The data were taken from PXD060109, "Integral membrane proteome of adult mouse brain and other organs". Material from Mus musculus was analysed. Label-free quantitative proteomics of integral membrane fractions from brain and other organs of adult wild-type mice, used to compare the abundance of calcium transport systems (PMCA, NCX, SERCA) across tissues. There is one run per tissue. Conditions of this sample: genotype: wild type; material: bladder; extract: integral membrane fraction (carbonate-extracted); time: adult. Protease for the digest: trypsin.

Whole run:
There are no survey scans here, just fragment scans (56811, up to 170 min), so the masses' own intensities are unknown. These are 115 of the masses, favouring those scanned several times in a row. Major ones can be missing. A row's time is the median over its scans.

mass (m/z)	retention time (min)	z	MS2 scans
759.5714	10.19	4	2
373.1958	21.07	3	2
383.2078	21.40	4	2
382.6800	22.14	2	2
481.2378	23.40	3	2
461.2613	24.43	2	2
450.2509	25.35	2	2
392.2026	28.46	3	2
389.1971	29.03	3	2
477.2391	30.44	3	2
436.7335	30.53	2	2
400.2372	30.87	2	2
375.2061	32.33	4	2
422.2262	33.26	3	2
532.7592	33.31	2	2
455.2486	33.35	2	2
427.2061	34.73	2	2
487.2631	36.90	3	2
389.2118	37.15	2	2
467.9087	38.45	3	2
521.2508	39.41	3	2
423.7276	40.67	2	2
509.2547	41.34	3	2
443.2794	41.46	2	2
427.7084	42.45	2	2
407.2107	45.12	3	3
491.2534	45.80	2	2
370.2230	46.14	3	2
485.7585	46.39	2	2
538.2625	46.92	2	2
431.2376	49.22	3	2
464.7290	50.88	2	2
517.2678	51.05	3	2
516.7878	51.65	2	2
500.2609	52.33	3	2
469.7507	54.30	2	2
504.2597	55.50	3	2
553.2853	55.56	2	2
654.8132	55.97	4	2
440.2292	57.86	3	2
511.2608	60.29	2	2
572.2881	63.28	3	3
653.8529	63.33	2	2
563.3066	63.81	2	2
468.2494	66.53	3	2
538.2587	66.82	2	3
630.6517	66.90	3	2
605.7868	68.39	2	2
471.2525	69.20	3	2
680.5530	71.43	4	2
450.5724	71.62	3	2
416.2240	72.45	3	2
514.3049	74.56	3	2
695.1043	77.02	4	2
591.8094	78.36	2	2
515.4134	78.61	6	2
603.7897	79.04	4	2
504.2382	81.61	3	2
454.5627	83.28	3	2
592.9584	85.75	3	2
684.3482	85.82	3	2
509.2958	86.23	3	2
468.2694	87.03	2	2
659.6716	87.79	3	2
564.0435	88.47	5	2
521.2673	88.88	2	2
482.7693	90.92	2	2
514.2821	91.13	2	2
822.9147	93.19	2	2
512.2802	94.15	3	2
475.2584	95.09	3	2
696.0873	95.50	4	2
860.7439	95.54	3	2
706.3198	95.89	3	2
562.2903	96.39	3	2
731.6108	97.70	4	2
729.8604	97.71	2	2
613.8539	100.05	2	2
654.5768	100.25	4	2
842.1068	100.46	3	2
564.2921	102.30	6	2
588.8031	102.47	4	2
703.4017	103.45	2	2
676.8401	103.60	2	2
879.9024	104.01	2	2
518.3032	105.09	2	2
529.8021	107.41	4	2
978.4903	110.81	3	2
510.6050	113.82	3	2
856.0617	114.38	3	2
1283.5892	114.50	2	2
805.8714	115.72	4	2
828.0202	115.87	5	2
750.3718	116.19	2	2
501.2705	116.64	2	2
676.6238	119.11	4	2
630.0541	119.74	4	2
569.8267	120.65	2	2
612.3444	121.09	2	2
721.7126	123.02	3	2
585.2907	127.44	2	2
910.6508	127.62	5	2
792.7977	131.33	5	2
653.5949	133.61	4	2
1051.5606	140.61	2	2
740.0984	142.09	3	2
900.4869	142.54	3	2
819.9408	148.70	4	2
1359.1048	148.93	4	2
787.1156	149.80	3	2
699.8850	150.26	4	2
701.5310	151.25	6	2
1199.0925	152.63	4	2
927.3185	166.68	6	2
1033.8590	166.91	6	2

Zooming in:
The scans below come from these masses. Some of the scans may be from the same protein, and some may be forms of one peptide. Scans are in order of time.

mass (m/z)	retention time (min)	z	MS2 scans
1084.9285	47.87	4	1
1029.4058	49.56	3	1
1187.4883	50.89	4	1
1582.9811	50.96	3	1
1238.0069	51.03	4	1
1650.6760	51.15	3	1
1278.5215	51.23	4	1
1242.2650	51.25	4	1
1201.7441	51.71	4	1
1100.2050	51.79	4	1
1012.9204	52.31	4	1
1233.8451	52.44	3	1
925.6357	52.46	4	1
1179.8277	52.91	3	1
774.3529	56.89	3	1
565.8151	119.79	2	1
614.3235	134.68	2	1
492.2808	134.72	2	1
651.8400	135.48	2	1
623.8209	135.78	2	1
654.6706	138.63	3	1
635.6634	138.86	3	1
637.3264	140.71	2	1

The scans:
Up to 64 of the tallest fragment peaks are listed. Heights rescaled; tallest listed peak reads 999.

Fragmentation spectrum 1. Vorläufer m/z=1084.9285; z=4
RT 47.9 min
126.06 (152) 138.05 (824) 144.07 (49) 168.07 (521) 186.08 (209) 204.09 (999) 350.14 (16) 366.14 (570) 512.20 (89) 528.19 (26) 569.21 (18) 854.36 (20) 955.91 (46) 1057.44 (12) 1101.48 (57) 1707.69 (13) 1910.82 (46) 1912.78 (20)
Ion assignments: none made
First choice: no reliable match

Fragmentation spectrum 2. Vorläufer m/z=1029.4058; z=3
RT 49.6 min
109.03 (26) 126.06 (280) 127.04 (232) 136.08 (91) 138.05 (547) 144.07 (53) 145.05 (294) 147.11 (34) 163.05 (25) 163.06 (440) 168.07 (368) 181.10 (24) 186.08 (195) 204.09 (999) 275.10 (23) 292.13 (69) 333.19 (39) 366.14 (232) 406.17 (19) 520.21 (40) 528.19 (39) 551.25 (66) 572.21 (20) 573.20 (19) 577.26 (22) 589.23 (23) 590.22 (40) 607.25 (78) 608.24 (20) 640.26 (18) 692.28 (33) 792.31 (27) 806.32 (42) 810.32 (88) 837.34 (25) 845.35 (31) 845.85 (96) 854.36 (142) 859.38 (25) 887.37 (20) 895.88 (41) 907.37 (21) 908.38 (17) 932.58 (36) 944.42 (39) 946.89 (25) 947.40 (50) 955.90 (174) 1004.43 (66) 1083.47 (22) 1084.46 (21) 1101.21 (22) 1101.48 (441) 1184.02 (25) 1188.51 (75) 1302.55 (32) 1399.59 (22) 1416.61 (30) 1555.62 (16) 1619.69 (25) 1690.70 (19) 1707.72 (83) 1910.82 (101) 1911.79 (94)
Ion assignments:
m/z 147.11: y1
m/z 333.19: y2
m/z 577.26: y4
m/z 692.28: y5
m/z 806.32: y6
m/z 907.37: y7
m/z 1004.43: y8
m/z 1101.48: y9
m/z 551.25: y9^2
m/z 1188.51: y10
m/z 1302.55: y11
m/z 1416.61: y12
m/z 292.13: b2
m/z 406.17: b3
m/z 520.21: b4
m/z 607.25: b5
m/z 1083.47: y9-18
m/z 1084.46: y9-17
m/z 1399.59: y12-17
m/z 275.10: b2-17
m/z 589.23: b5-18
m/z 590.22: b5-17
m/z 138.05: oxonium HexNAc fragment
m/z 144.07: oxonium HexNAc fragment
m/z 168.07: oxonium HexNAc-2H2O
m/z 186.08: oxonium HexNAc-H2O
m/z 204.09: oxonium HexNAc
m/z 366.14: oxonium HexHexNAc
m/z 528.19: oxonium Hex2HexNAc
m/z 854.36: Y0^2
m/z 955.90: Y1^2
m/z 1707.72: Y0
m/z 1910.82: Y1
m/z 640.26: internal PPTNDD
m/z 136.08: Y immonium
First choice: YQN(+1378.48)NSPPTNDDEWK
ID confidence: fairly high
Source protein: Uroplakin-1b (Upk1b, Q9Z2C6)

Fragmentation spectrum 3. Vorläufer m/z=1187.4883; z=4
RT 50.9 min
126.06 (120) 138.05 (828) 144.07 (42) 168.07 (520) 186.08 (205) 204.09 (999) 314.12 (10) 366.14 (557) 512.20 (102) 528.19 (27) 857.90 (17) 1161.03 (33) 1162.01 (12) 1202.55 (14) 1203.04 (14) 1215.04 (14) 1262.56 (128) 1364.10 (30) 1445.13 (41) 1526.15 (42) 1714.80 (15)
Ion assignments: none made
First choice: not identified

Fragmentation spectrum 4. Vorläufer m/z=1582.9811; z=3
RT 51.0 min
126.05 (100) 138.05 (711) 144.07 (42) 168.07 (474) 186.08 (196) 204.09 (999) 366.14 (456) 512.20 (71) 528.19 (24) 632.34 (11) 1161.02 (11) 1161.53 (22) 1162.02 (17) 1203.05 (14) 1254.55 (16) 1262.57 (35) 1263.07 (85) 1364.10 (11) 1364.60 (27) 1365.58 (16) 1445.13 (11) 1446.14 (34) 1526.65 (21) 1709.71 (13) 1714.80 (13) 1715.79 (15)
Ion assignments: none made
First choice: unassigned

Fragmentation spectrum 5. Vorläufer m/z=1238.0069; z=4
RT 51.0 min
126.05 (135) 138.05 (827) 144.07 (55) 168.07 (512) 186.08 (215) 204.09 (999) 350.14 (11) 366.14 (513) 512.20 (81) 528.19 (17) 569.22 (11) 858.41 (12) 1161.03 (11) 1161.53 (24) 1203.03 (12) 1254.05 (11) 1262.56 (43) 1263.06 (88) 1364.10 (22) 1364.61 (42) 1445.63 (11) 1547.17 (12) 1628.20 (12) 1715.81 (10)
Ion assignments: none made
First choice: no confident match

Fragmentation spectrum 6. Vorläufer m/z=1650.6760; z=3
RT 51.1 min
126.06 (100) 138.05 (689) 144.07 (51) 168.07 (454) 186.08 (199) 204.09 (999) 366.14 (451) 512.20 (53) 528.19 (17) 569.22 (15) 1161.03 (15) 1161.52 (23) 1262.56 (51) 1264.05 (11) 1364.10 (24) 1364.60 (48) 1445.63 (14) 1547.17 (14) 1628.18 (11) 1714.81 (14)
Ion assignments: none made
First choice: no reliable match

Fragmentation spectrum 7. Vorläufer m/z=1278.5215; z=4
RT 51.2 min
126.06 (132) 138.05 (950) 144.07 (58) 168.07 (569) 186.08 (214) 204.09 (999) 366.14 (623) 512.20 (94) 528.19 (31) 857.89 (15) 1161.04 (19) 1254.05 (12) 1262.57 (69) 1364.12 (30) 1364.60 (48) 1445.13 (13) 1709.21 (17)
Ion assignments: none made
First choice: no confident match

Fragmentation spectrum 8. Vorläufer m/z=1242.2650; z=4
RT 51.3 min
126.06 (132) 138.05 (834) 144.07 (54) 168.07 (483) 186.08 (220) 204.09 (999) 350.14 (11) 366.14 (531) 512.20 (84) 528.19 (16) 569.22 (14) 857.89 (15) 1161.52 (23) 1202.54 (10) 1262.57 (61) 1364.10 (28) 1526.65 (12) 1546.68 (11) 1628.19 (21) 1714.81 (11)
Ion assignments: none made
First choice: no peptide assigned

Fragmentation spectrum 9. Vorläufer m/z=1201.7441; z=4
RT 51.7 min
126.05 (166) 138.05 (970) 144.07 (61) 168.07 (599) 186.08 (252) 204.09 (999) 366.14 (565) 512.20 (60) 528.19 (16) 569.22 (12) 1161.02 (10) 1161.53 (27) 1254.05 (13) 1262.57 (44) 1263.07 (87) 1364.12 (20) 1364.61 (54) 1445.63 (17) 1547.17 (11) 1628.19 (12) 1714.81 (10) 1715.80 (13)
Ion assignments: none made
First choice: no reliable match

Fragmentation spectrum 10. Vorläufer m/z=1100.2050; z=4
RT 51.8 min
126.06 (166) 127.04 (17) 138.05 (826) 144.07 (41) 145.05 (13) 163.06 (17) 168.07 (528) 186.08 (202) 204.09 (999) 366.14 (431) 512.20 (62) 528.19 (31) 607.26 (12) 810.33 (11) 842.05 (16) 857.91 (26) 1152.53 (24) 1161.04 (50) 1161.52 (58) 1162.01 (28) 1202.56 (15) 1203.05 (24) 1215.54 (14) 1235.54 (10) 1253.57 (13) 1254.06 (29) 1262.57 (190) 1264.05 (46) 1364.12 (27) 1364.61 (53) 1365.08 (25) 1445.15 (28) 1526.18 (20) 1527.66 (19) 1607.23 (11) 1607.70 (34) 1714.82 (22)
Ion assignments: none made
First choice: unidentified

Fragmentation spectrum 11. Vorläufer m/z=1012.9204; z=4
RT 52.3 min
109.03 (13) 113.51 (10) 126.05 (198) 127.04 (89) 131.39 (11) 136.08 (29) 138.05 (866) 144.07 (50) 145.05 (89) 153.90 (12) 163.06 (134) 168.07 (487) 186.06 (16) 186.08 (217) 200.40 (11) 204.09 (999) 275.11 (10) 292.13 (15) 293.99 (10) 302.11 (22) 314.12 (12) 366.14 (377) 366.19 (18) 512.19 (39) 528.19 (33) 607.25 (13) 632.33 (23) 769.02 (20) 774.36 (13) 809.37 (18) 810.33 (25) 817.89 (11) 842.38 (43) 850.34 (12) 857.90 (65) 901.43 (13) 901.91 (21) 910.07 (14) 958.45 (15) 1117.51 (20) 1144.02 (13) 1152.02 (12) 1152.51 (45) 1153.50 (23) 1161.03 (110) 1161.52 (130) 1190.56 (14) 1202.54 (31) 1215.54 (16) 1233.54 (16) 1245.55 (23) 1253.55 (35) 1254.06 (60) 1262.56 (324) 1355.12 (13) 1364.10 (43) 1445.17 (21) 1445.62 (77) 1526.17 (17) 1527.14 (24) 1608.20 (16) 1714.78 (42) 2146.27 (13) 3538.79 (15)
Ion assignments:
m/z 632.33: y6
m/z 1190.56: y10
m/z 809.37: y14^2
m/z 1714.78: y15
m/z 857.90: y15^2
m/z 901.43: y16^2
m/z 958.45: y17^2
m/z 292.13: b2
m/z 607.25: b5
m/z 275.11: b2-17
m/z 138.05: oxonium HexNAc fragment
m/z 144.07: oxonium HexNAc fragment
m/z 168.07: oxonium HexNAc-2H2O
m/z 186.08: oxonium HexNAc-H2O
m/z 204.09: oxonium HexNAc
m/z 366.14: oxonium HexHexNAc
m/z 512.19: oxonium HexHexNAcFuc
m/z 528.19: oxonium Hex2HexNAc
m/z 774.36: Y0^3
m/z 1161.03: Y0^2
m/z 1262.56: Y1^2
m/z 1364.10: Y2^2
m/z 1526.17: Y4^2
m/z 136.08: Y immonium
First choice: YQN(+1727.61)NSPPTNDDEWKNNGVTK
ID confidence: fairly high
Source protein: Uroplakin-1b (Upk1b, Q9Z2C6)

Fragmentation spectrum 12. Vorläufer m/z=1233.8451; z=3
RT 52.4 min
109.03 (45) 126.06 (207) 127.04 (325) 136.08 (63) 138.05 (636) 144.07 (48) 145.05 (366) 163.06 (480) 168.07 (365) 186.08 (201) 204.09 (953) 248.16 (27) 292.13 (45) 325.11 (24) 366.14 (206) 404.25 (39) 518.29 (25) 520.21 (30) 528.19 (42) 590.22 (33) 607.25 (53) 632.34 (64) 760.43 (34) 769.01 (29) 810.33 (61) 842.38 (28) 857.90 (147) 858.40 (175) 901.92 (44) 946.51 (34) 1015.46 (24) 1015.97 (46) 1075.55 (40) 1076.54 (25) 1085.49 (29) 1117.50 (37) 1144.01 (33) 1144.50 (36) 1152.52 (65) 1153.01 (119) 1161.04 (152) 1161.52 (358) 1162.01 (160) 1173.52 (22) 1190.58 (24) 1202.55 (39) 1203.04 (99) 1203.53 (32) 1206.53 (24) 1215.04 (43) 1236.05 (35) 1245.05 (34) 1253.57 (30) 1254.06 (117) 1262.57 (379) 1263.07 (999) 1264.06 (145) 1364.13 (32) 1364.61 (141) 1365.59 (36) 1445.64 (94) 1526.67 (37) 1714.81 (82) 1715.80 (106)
Ion assignments: none made
First choice: not identified

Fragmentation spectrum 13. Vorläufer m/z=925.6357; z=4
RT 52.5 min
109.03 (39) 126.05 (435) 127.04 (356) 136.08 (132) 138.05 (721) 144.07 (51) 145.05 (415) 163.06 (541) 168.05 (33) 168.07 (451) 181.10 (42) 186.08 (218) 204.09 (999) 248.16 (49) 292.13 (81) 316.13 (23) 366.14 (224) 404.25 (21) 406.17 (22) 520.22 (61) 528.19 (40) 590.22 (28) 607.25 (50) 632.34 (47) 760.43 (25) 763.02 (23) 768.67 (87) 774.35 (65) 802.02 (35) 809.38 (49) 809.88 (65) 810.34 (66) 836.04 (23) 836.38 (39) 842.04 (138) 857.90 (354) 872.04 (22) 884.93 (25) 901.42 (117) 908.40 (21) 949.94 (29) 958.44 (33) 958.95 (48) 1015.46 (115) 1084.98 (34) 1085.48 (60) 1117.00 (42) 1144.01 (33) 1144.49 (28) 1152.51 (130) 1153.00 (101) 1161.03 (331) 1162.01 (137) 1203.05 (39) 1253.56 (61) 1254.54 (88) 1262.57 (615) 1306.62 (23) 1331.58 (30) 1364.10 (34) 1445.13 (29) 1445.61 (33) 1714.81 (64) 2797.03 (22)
Ion assignments:
m/z 248.16: y2
m/z 404.25: y4
m/z 632.34: y6
m/z 760.43: y7
m/z 809.38: y14^2
m/z 1714.81: y15
m/z 857.90: y15^2
m/z 901.42: y16^2
m/z 958.44: y17^2
m/z 1015.46: y18^2
m/z 292.13: b2
m/z 406.17: b3
m/z 520.22: b4
m/z 607.25: b5
m/z 949.94: y17-17^2
m/z 590.22: b5-17
m/z 138.05: oxonium HexNAc fragment
m/z 144.07: oxonium HexNAc fragment
m/z 168.07: oxonium HexNAc-2H2O
m/z 186.08: oxonium HexNAc-H2O
m/z 204.09: oxonium HexNAc
m/z 366.14: oxonium HexHexNAc
m/z 528.19: oxonium Hex2HexNAc
m/z 774.35: Y0^3
m/z 842.04: Y1^3
m/z 1161.03: Y0^2
m/z 1262.57: Y1^2
m/z 1364.10: Y2^2
m/z 1445.13: Y3^2
m/z 316.13: internal EW
m/z 136.08: Y immonium
m/z 809.88: y14^2 isotope
m/z 958.95: y17^2 isotope
First choice: YQN(+1378.48)NSPPTNDDEWKNNGVTK
ID confidence: fairly high
Source protein: Uroplakin-1b (Upk1b, Q9Z2C6)

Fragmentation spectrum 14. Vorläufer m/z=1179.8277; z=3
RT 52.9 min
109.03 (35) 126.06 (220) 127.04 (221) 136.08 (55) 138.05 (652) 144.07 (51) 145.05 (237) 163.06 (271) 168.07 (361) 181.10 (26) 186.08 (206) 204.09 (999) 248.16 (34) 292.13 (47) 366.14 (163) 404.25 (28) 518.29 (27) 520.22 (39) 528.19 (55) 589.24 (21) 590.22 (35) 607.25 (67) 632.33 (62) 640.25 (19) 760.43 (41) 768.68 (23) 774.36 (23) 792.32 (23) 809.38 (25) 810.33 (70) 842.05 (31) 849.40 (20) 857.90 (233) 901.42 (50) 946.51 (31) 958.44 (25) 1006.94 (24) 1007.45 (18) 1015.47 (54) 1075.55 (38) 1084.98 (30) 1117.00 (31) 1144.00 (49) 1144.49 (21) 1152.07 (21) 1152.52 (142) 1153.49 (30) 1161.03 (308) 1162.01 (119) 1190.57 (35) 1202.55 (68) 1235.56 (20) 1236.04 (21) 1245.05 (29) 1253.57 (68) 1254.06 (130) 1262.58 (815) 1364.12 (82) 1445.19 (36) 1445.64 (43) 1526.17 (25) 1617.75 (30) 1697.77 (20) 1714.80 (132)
Ion assignments:
m/z 248.16: y2
m/z 404.25: y4
m/z 518.29: y5
m/z 632.33: y6
m/z 760.43: y7
m/z 946.51: y8
m/z 1075.55: y9
m/z 1190.57: y10
m/z 1617.75: y14
m/z 809.38: y14^2
m/z 1714.80: y15
m/z 857.90: y15^2
m/z 901.42: y16^2
m/z 958.44: y17^2
m/z 1015.47: y18^2
m/z 292.13: b2
m/z 520.22: b4
m/z 607.25: b5
m/z 1697.77: y15-17
m/z 849.40: y15-17^2
m/z 1006.94: y18-17^2
m/z 589.24: b5-18
m/z 590.22: b5-17
m/z 138.05: oxonium HexNAc fragment
m/z 144.07: oxonium HexNAc fragment
m/z 168.07: oxonium HexNAc-2H2O
m/z 186.08: oxonium HexNAc-H2O
m/z 204.09: oxonium HexNAc
m/z 366.14: oxonium HexHexNAc
m/z 528.19: oxonium Hex2HexNAc
m/z 774.36: Y0^3
m/z 842.05: Y1^3
m/z 1161.03: Y0^2
m/z 1262.58: Y1^2
m/z 1364.12: Y2^2
m/z 1526.17: Y4^2
m/z 640.25: internal PPTNDD
m/z 136.08: Y immonium
First choice: YQN(+1216.42)NSPPTNDDEWKNNGVTK
ID confidence: fairly high
Source protein: Uroplakin-1b (Upk1b, Q9Z2C6)

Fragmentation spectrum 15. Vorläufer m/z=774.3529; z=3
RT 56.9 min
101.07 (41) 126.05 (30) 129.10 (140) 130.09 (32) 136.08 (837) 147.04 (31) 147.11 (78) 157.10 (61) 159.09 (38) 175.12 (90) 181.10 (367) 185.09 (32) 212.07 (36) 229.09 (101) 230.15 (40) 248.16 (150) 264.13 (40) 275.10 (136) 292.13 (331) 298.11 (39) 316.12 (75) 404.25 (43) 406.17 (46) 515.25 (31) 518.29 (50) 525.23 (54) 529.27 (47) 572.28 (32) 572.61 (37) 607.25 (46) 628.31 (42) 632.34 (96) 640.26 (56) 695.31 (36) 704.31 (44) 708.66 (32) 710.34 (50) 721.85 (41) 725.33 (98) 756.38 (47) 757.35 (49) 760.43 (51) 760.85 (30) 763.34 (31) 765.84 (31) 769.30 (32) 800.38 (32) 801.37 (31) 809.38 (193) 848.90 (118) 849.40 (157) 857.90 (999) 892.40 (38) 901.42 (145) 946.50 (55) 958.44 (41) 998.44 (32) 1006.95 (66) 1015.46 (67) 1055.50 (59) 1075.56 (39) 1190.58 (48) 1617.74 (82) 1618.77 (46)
Ion assignments:
m/z 147.11: y1
m/z 248.16: y2
m/z 404.25: y4
m/z 518.29: y5
m/z 632.34: y6
m/z 760.43: y7
m/z 946.50: y8
m/z 1075.56: y9
m/z 1190.58: y10
m/z 760.85: y13^2
m/z 1617.74: y14
m/z 809.38: y14^2
m/z 857.90: y15^2
m/z 901.42: y16^2
m/z 958.44: y17^2
m/z 1015.46: y18^2
m/z 292.13: b2
m/z 406.17: b3
m/z 607.25: b5
m/z 129.10: y1-18
m/z 130.09: y1-17
m/z 230.15: y2-18
m/z 529.27: y9-18^2
m/z 800.38: y14-18^2
m/z 848.90: y15-18^2
m/z 849.40: y15-17^2
m/z 892.40: y16-18^2
m/z 1006.95: y18-17^2
m/z 275.10: b2-17
m/z 998.44: b9-18
m/z 264.13: a2
m/z 157.10: internal GV
m/z 185.09: internal SP
m/z 229.09: internal NN
m/z 298.11: internal NNS-18
m/z 316.12: internal NNS
m/z 525.23: internal PPTND
m/z 640.26: internal PPTNDD
m/z 101.07: Q immonium
m/z 136.08: Y immonium
m/z 159.09: W immonium
First choice: YQNNSPPTNDDEWKNNGVTK
ID confidence: high
Source protein: Uroplakin-1b (Upk1b, Q9Z2C6)

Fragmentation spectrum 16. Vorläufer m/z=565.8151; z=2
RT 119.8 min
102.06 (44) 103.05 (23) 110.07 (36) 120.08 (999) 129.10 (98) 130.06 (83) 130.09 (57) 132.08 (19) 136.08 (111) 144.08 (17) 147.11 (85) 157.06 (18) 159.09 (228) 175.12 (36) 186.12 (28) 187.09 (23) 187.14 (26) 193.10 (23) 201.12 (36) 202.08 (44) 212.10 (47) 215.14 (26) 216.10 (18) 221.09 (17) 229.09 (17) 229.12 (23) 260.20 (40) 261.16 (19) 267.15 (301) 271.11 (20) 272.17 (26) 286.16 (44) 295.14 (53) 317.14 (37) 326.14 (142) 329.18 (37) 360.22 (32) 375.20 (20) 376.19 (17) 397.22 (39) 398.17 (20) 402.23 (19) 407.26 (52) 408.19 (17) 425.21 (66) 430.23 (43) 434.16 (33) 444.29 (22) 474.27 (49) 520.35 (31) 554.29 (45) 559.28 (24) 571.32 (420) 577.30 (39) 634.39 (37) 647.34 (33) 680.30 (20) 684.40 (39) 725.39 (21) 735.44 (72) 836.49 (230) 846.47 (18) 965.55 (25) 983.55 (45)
Ion assignments:
m/z 147.11: y1
m/z 260.20: y2
m/z 407.26: y3
m/z 520.35: y4
m/z 634.39: y5
m/z 735.44: y6
m/z 836.49: y7
m/z 983.55: y8
m/z 295.14: b2
m/z 129.10: y1-18
m/z 130.09: y1-17
m/z 965.55: y8-18
m/z 267.15: a2
m/z 216.10: internal TN
m/z 261.16: internal LF
m/z 317.14: internal TTN
m/z 329.18: internal TNL
m/z 375.20: internal NLF
m/z 430.23: internal TTNL
m/z 120.08: F immonium
First choice: FFTTNLFLK
ID confidence: high
Source protein: Uroplakin-1b (Upk1b, Q9Z2C6)

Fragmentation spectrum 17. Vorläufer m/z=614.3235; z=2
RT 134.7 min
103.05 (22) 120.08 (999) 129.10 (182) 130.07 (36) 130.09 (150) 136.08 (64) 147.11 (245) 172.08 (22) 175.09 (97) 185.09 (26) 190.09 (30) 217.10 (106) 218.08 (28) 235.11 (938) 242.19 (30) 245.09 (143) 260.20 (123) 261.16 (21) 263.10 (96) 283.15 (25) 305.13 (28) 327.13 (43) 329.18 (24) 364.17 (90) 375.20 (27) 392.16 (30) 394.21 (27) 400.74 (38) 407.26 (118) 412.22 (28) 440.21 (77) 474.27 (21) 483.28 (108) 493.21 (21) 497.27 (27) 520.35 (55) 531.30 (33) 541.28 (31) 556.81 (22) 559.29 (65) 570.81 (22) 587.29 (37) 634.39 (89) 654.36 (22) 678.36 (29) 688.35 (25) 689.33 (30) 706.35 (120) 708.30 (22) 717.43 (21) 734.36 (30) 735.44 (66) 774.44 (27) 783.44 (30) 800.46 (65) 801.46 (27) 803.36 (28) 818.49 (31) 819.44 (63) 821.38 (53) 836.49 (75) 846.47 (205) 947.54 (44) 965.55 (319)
Compared with scan 16, this peptide measures about 97.02 Da heavier. The peaks in common include scan 16's y1, y2, y3, y4, y5 and y6.
Ion assignments:
m/z 147.11: y1
m/z 260.20: y2
m/z 407.26: y3
m/z 520.35: y4
m/z 634.39: y5
m/z 735.44: y6
m/z 965.55: y8
m/z 483.28: y8^2
m/z 556.81: y9^2
m/z 263.10: b2
m/z 493.21: b4
m/z 708.30: b6
m/z 821.38: b7
m/z 129.10: y1-18
m/z 130.09: y1-17
m/z 242.19: y2-18
m/z 717.43: y6-18
m/z 800.46: y7-18
m/z 801.46: y7-17
m/z 400.74: y7-18^2
m/z 947.54: y8-18
m/z 474.27: y8-18^2
m/z 245.09: b2-18
m/z 392.16: b3-18
m/z 803.36: b7-18
m/z 235.11: a2
m/z 185.09: internal T(-18.01)T
m/z 261.16: internal LF
m/z 329.18: internal TNL
m/z 375.20: internal NLF
m/z 412.22: internal T(-18.01)TNL
m/z 120.08: F immonium
First choice: DFFT(-18.01)TNLFLK
ID confidence: medium
Next best: DFFTT(-18.01)NLFLK, very low
Too few site-determining ions to place the modification firmly.
Source protein: Uroplakin-1b (Upk1b, Q9Z2C6)

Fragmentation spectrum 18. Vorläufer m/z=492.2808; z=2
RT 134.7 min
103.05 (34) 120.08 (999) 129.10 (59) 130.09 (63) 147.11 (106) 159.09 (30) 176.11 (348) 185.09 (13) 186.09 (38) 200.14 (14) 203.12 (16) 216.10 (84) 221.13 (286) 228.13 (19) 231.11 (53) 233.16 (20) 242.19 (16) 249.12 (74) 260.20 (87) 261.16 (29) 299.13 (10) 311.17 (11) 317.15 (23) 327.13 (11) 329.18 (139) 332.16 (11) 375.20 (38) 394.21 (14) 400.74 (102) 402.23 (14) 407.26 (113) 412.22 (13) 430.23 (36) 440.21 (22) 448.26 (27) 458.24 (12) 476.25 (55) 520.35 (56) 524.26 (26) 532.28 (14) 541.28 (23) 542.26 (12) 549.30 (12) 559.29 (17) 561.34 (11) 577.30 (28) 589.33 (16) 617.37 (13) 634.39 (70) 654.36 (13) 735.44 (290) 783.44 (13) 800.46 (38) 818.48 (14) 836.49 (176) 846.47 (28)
Relative to scan 16, the neutral mass is about 147.07 Da lighter. Recurring here: scan 16's y1, y2, y3, y4, y5, y6 and y7.
Ion assignments:
m/z 147.11: y1
m/z 260.20: y2
m/z 407.26: y3
m/z 520.35: y4
m/z 634.39: y5
m/z 735.44: y6
m/z 836.49: y7
m/z 249.12: b2
m/z 577.30: b5
m/z 129.10: y1-18
m/z 130.09: y1-17
m/z 242.19: y2-18
m/z 617.37: y5-17
m/z 818.48: y7-18
m/z 231.11: b2-18
m/z 332.16: b3-18
m/z 559.29: b5-18
m/z 221.13: a2
m/z 549.30: a5
m/z 200.14: internal NL-28
m/z 216.10: internal TN
m/z 228.13: internal NL
m/z 233.16: internal LF-28
m/z 261.16: internal LF
m/z 299.13: internal TTN-18
m/z 311.17: internal TNL-18
m/z 317.15: internal TTN
m/z 329.18: internal TNL
m/z 375.20: internal NLF
m/z 430.23: internal TTNL
m/z 476.25: internal TNLF
m/z 120.08: F immonium
First choice: FTTNLFLK
ID confidence: high
Source protein: Uroplakin-1b (Upk1b, Q9Z2C6)

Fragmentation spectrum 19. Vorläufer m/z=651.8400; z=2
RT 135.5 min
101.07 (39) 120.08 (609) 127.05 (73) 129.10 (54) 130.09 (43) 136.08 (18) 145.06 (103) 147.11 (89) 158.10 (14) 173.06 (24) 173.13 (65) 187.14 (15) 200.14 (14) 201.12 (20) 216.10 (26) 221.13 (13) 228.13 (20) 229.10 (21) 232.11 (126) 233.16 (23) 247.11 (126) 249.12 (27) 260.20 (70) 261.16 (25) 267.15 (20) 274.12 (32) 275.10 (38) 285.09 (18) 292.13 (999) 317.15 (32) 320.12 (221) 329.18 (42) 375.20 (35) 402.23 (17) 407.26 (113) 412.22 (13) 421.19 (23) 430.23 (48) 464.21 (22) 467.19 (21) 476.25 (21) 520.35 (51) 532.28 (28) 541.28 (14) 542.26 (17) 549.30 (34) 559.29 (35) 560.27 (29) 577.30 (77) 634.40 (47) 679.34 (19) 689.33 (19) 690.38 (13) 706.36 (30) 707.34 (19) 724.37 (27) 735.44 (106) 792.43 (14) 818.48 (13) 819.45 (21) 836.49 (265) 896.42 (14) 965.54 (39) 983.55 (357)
Ion assignments:
m/z 147.11: y1
m/z 260.20: y2
m/z 407.26: y3
m/z 520.35: y4
m/z 634.40: y5
m/z 735.44: y6
m/z 836.49: y7
m/z 983.55: y8
m/z 173.06: b1
m/z 320.12: b2
m/z 467.19: b3
m/z 896.42: b7
m/z 129.10: y1-18
m/z 130.09: y1-17
m/z 818.48: y7-18
m/z 965.54: y8-18
m/z 145.06: a1
m/z 292.13: a2
m/z 200.14: internal NL-28
m/z 216.10: internal TN
m/z 221.13: internal FT-28
m/z 228.13: internal NL
m/z 233.16: internal LF-28
m/z 249.12: internal FT
m/z 261.16: internal LF
m/z 317.15: internal TTN
m/z 329.18: internal TNL
m/z 375.20: internal NLF
m/z 430.23: internal TTNL
m/z 464.21: internal FTTN
m/z 476.25: internal TNLF
m/z 120.08: F immonium
First choice: (+57.02)-DFFTTNLFLK
ID confidence: low
Next best: D(+57.02)FFTTNLFLK, low
Too few site-determining ions to place the modification firmly.
Source protein: Uroplakin-1b (Upk1b, Q9Z2C6)

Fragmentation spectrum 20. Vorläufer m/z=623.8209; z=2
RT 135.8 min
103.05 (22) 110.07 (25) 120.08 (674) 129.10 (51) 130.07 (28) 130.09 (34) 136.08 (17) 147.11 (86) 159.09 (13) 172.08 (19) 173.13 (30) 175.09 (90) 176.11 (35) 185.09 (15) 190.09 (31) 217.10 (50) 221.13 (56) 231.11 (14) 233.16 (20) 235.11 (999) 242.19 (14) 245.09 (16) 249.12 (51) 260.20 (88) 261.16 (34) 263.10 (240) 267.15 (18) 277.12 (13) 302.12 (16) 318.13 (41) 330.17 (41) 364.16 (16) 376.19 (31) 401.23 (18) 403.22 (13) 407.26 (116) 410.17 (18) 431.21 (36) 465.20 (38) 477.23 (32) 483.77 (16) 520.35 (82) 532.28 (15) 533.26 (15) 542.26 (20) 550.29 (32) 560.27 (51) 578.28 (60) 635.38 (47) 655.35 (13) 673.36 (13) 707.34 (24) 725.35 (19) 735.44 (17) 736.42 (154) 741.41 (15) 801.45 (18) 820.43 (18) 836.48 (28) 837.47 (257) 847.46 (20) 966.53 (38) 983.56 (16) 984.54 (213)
Compared with scan 16, this peptide measures about 116.01 Da heavier. The peaks in common include that scan's y1, y2, y3 and y4.
Ion assignments:
m/z 147.11: y1
m/z 260.20: y2
m/z 407.26: y3
m/z 520.35: y4
m/z 635.38: y5
m/z 736.42: y6
m/z 837.47: y7
m/z 984.54: y8
m/z 263.10: b2
m/z 410.17: b3
m/z 129.10: y1-18
m/z 130.09: y1-17
m/z 242.19: y2-18
m/z 966.53: y8-18
m/z 483.77: y8-18^2
m/z 245.09: b2-18
m/z 235.11: a2
m/z 221.13: internal FT-28
m/z 231.11: internal FT-18
m/z 233.16: internal LF-28
m/z 249.12: internal FT
m/z 261.16: internal LF
m/z 318.13: internal TTN(+0.98)
m/z 330.17: internal TN(+0.98)L
m/z 376.19: internal N(+0.98)LF
m/z 431.21: internal TTN(+0.98)L
m/z 465.20: internal FTTN(+0.98)
m/z 477.23: internal TN(+0.98)LF
m/z 120.08: F immonium
First choice: DFFTTN(+0.98)LFLK
ID confidence: high
Source protein: Uroplakin-1b (Upk1b, Q9Z2C6)

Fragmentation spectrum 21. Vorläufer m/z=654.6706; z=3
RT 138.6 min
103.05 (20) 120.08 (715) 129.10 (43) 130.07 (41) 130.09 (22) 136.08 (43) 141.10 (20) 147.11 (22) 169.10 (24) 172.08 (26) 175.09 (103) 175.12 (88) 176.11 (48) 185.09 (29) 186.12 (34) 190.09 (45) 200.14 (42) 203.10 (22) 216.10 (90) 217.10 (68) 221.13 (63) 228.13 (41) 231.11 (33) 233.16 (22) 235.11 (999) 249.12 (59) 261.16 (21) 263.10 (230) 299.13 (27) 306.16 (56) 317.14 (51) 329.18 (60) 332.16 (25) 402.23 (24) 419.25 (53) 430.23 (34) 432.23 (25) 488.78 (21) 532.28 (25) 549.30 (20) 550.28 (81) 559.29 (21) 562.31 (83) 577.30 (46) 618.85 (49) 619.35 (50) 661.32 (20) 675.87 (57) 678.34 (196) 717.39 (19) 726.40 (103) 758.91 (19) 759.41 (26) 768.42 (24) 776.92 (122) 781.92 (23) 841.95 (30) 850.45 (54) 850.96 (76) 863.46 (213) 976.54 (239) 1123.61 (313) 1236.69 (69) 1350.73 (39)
Ion assignments:
m/z 175.12: y1
m/z 306.16: y2
m/z 419.25: y3
m/z 550.28: y4
m/z 678.34: y5
m/z 863.46: y6
m/z 432.23: y6^2
m/z 976.54: y7
m/z 488.78: y7^2
m/z 1123.61: y8
m/z 562.31: y8^2
m/z 1236.69: y9
m/z 618.85: y9^2
m/z 1350.73: y10
m/z 675.87: y10^2
m/z 726.40: y11^2
m/z 776.92: y12^2
m/z 850.45: y13^2
m/z 263.10: b2
m/z 661.32: y5-17
m/z 717.39: y11-18^2
m/z 841.95: y13-17^2
m/z 235.11: a2
m/z 185.09: internal TT-18
m/z 200.14: internal NL-28
m/z 203.10: internal TT
m/z 216.10: internal TN
m/z 221.13: internal FT-28
m/z 228.13: internal NL
m/z 231.11: internal FT-18
m/z 233.16: internal LF-28
m/z 249.12: internal FT
m/z 261.16: internal LF
m/z 299.13: internal TTN-18
m/z 317.14: internal TTN
m/z 329.18: internal TNL
m/z 430.23: internal TTNL
m/z 120.08: F immonium
m/z 619.35: y9^2 isotope
m/z 850.96: y13^2 isotope
First choice: DFFTTNLFLK(+57.02)QMLMR
ID confidence: fairly high
Source protein: Uroplakin-1b (Upk1b, Q9Z2C6)

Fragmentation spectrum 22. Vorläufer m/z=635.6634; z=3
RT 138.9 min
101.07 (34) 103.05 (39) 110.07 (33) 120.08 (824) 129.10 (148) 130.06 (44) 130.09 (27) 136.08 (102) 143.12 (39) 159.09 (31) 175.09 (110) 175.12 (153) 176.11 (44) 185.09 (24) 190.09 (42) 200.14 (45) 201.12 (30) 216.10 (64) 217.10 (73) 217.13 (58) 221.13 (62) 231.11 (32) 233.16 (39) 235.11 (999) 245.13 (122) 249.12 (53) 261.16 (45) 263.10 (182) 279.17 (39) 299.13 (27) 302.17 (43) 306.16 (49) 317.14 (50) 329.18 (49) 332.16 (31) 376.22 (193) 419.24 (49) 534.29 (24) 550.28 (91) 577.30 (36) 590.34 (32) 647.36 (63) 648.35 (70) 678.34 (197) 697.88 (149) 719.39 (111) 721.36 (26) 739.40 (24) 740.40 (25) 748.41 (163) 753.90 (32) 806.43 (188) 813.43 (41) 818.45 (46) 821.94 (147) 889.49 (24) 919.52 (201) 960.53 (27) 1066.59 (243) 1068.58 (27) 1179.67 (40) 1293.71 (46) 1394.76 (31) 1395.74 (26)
Compared with scan 21, the neutral mass is about 57.02 Da lighter. Shared peaks include scan 21's b2, y1, y2, y3, y4 and y5. Shifted by that mass, divided by the ion's charge: that scan's y6 to 806.43, y7 to 919.52, y8 to 1066.59, y9 to 1179.67, y9^2 to 590.34.
Ion assignments:
m/z 175.12: y1
m/z 306.16: y2
m/z 419.24: y3
m/z 550.28: y4
m/z 678.34: y5
m/z 806.43: y6
m/z 919.52: y7
m/z 1066.59: y8
m/z 1179.67: y9
m/z 590.34: y9^2
m/z 1293.71: y10
m/z 647.36: y10^2
m/z 1394.76: y11
m/z 697.88: y11^2
m/z 748.41: y12^2
m/z 821.94: y13^2
m/z 263.10: b2
m/z 739.40: y12-18^2
m/z 813.43: y13-17^2
m/z 235.11: a2
m/z 216.10: internal TN
m/z 221.13: internal FT-28
m/z 231.11: internal FT-18
m/z 233.16: internal LF-28
m/z 249.12: internal FT
m/z 261.16: internal LF
m/z 299.13: internal TTN-18
m/z 317.14: internal TTN
m/z 329.18: internal TNL
m/z 101.07: Q immonium
m/z 120.08: F immonium
First choice: DFFTTNLFLKQMLMR
ID confidence: high
Source protein: Uroplakin-1b (Upk1b, Q9Z2C6)
Likely interfering peptide: YGQC(+57.02)WVFAAVAC(+57.02)TVLR, 3+, precursor 634.31. Ions: y5 648.35, y6 719.39, y8 889.49, y9 960.53

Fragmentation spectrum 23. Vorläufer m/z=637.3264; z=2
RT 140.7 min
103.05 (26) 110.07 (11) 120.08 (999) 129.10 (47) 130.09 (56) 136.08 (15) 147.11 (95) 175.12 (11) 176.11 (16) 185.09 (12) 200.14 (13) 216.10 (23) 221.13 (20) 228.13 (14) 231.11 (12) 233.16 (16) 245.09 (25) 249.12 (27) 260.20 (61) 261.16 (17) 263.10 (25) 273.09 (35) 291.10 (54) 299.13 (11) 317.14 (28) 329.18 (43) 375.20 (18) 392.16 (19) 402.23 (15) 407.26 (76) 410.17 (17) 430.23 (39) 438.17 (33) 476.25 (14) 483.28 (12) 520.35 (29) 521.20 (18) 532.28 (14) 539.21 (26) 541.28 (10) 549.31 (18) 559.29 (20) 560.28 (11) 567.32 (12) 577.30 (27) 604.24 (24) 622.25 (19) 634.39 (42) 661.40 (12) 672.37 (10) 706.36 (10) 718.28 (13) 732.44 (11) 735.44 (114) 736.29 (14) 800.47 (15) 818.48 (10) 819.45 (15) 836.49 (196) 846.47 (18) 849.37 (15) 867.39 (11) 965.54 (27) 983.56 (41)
Compared with scan 20, this peptide measures about 27.01 Da heavier. Shared peaks include scan 20's y1, y2, y3 and y4.
Ion assignments:
m/z 147.11: y1
m/z 260.20: y2
m/z 407.26: y3
m/z 520.35: y4
m/z 634.39: y5
m/z 735.44: y6
m/z 836.49: y7
m/z 983.56: y8
m/z 291.10: b2
m/z 438.17: b3
m/z 539.21: b4
m/z 867.39: b7
m/z 129.10: y1-18
m/z 130.09: y1-17
m/z 818.48: y7-18
m/z 965.54: y8-18
m/z 483.28: y8-18^2
m/z 273.09: b2-18
m/z 521.20: b4-18
m/z 622.25: b5-18
m/z 736.29: b6-18
m/z 263.10: a2
m/z 410.17: a3
m/z 200.14: internal NL-28
m/z 216.10: internal TN
m/z 221.13: internal FT-28
m/z 228.13: internal NL
m/z 231.11: internal FT-18
m/z 233.16: internal LF-28
m/z 249.12: internal FT
m/z 261.16: internal LF
m/z 299.13: internal TTN-18
m/z 317.14: internal TTN
m/z 329.18: internal TNL
m/z 375.20: internal NLF
m/z 430.23: internal TTNL
m/z 476.25: internal TNLF
m/z 120.08: F immonium
First choice: (+27.99)-DFFTTNLFLK
ID confidence: fairly high
Source protein: Uroplakin-1b (Upk1b, Q9Z2C6)

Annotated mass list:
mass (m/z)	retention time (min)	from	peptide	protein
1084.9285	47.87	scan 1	unknown	-
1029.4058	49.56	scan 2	YQN(+1378.48)NSPPTNDDEWK	Upk1b
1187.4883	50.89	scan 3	unknown	-
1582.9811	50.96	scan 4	unknown	-
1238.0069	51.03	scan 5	unknown	-
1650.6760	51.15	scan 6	unknown	-
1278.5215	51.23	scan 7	unknown	-
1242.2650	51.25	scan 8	unknown	-
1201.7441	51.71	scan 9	unknown	-
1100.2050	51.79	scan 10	unknown	-
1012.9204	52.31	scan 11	YQN(+1727.61)NSPPTNDDEWKNNGVTK	Upk1b
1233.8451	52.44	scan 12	unknown	-
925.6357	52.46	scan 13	YQN(+1378.48)NSPPTNDDEWKNNGVTK	Upk1b
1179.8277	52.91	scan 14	YQN(+1216.42)NSPPTNDDEWKNNGVTK	Upk1b
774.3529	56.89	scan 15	YQNNSPPTNDDEWKNNGVTK	Upk1b
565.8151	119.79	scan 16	FFTTNLFLK	Upk1b
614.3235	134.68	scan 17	DFFT(-18.01)TNLFLK (site uncertain)	Upk1b
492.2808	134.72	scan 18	FTTNLFLK	Upk1b
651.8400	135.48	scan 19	(+57.02)-DFFTTNLFLK (site uncertain)	Upk1b
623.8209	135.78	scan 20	DFFTTN(+0.98)LFLK	Upk1b
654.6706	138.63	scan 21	DFFTTNLFLK(+57.02)QMLMR	Upk1b
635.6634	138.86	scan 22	DFFTTNLFLKQMLMR	Upk1b
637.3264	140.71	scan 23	(+27.99)-DFFTTNLFLK	Upk1b

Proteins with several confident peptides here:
- Scans 2, 11, 13, 14, 15, 16, 17, 18, 19, 20, 21, 22 and 23: 6 peptides of Uroplakin-1b (Upk1b, Q9Z2C6). These scans cover residues 114-148 of its 260 residues.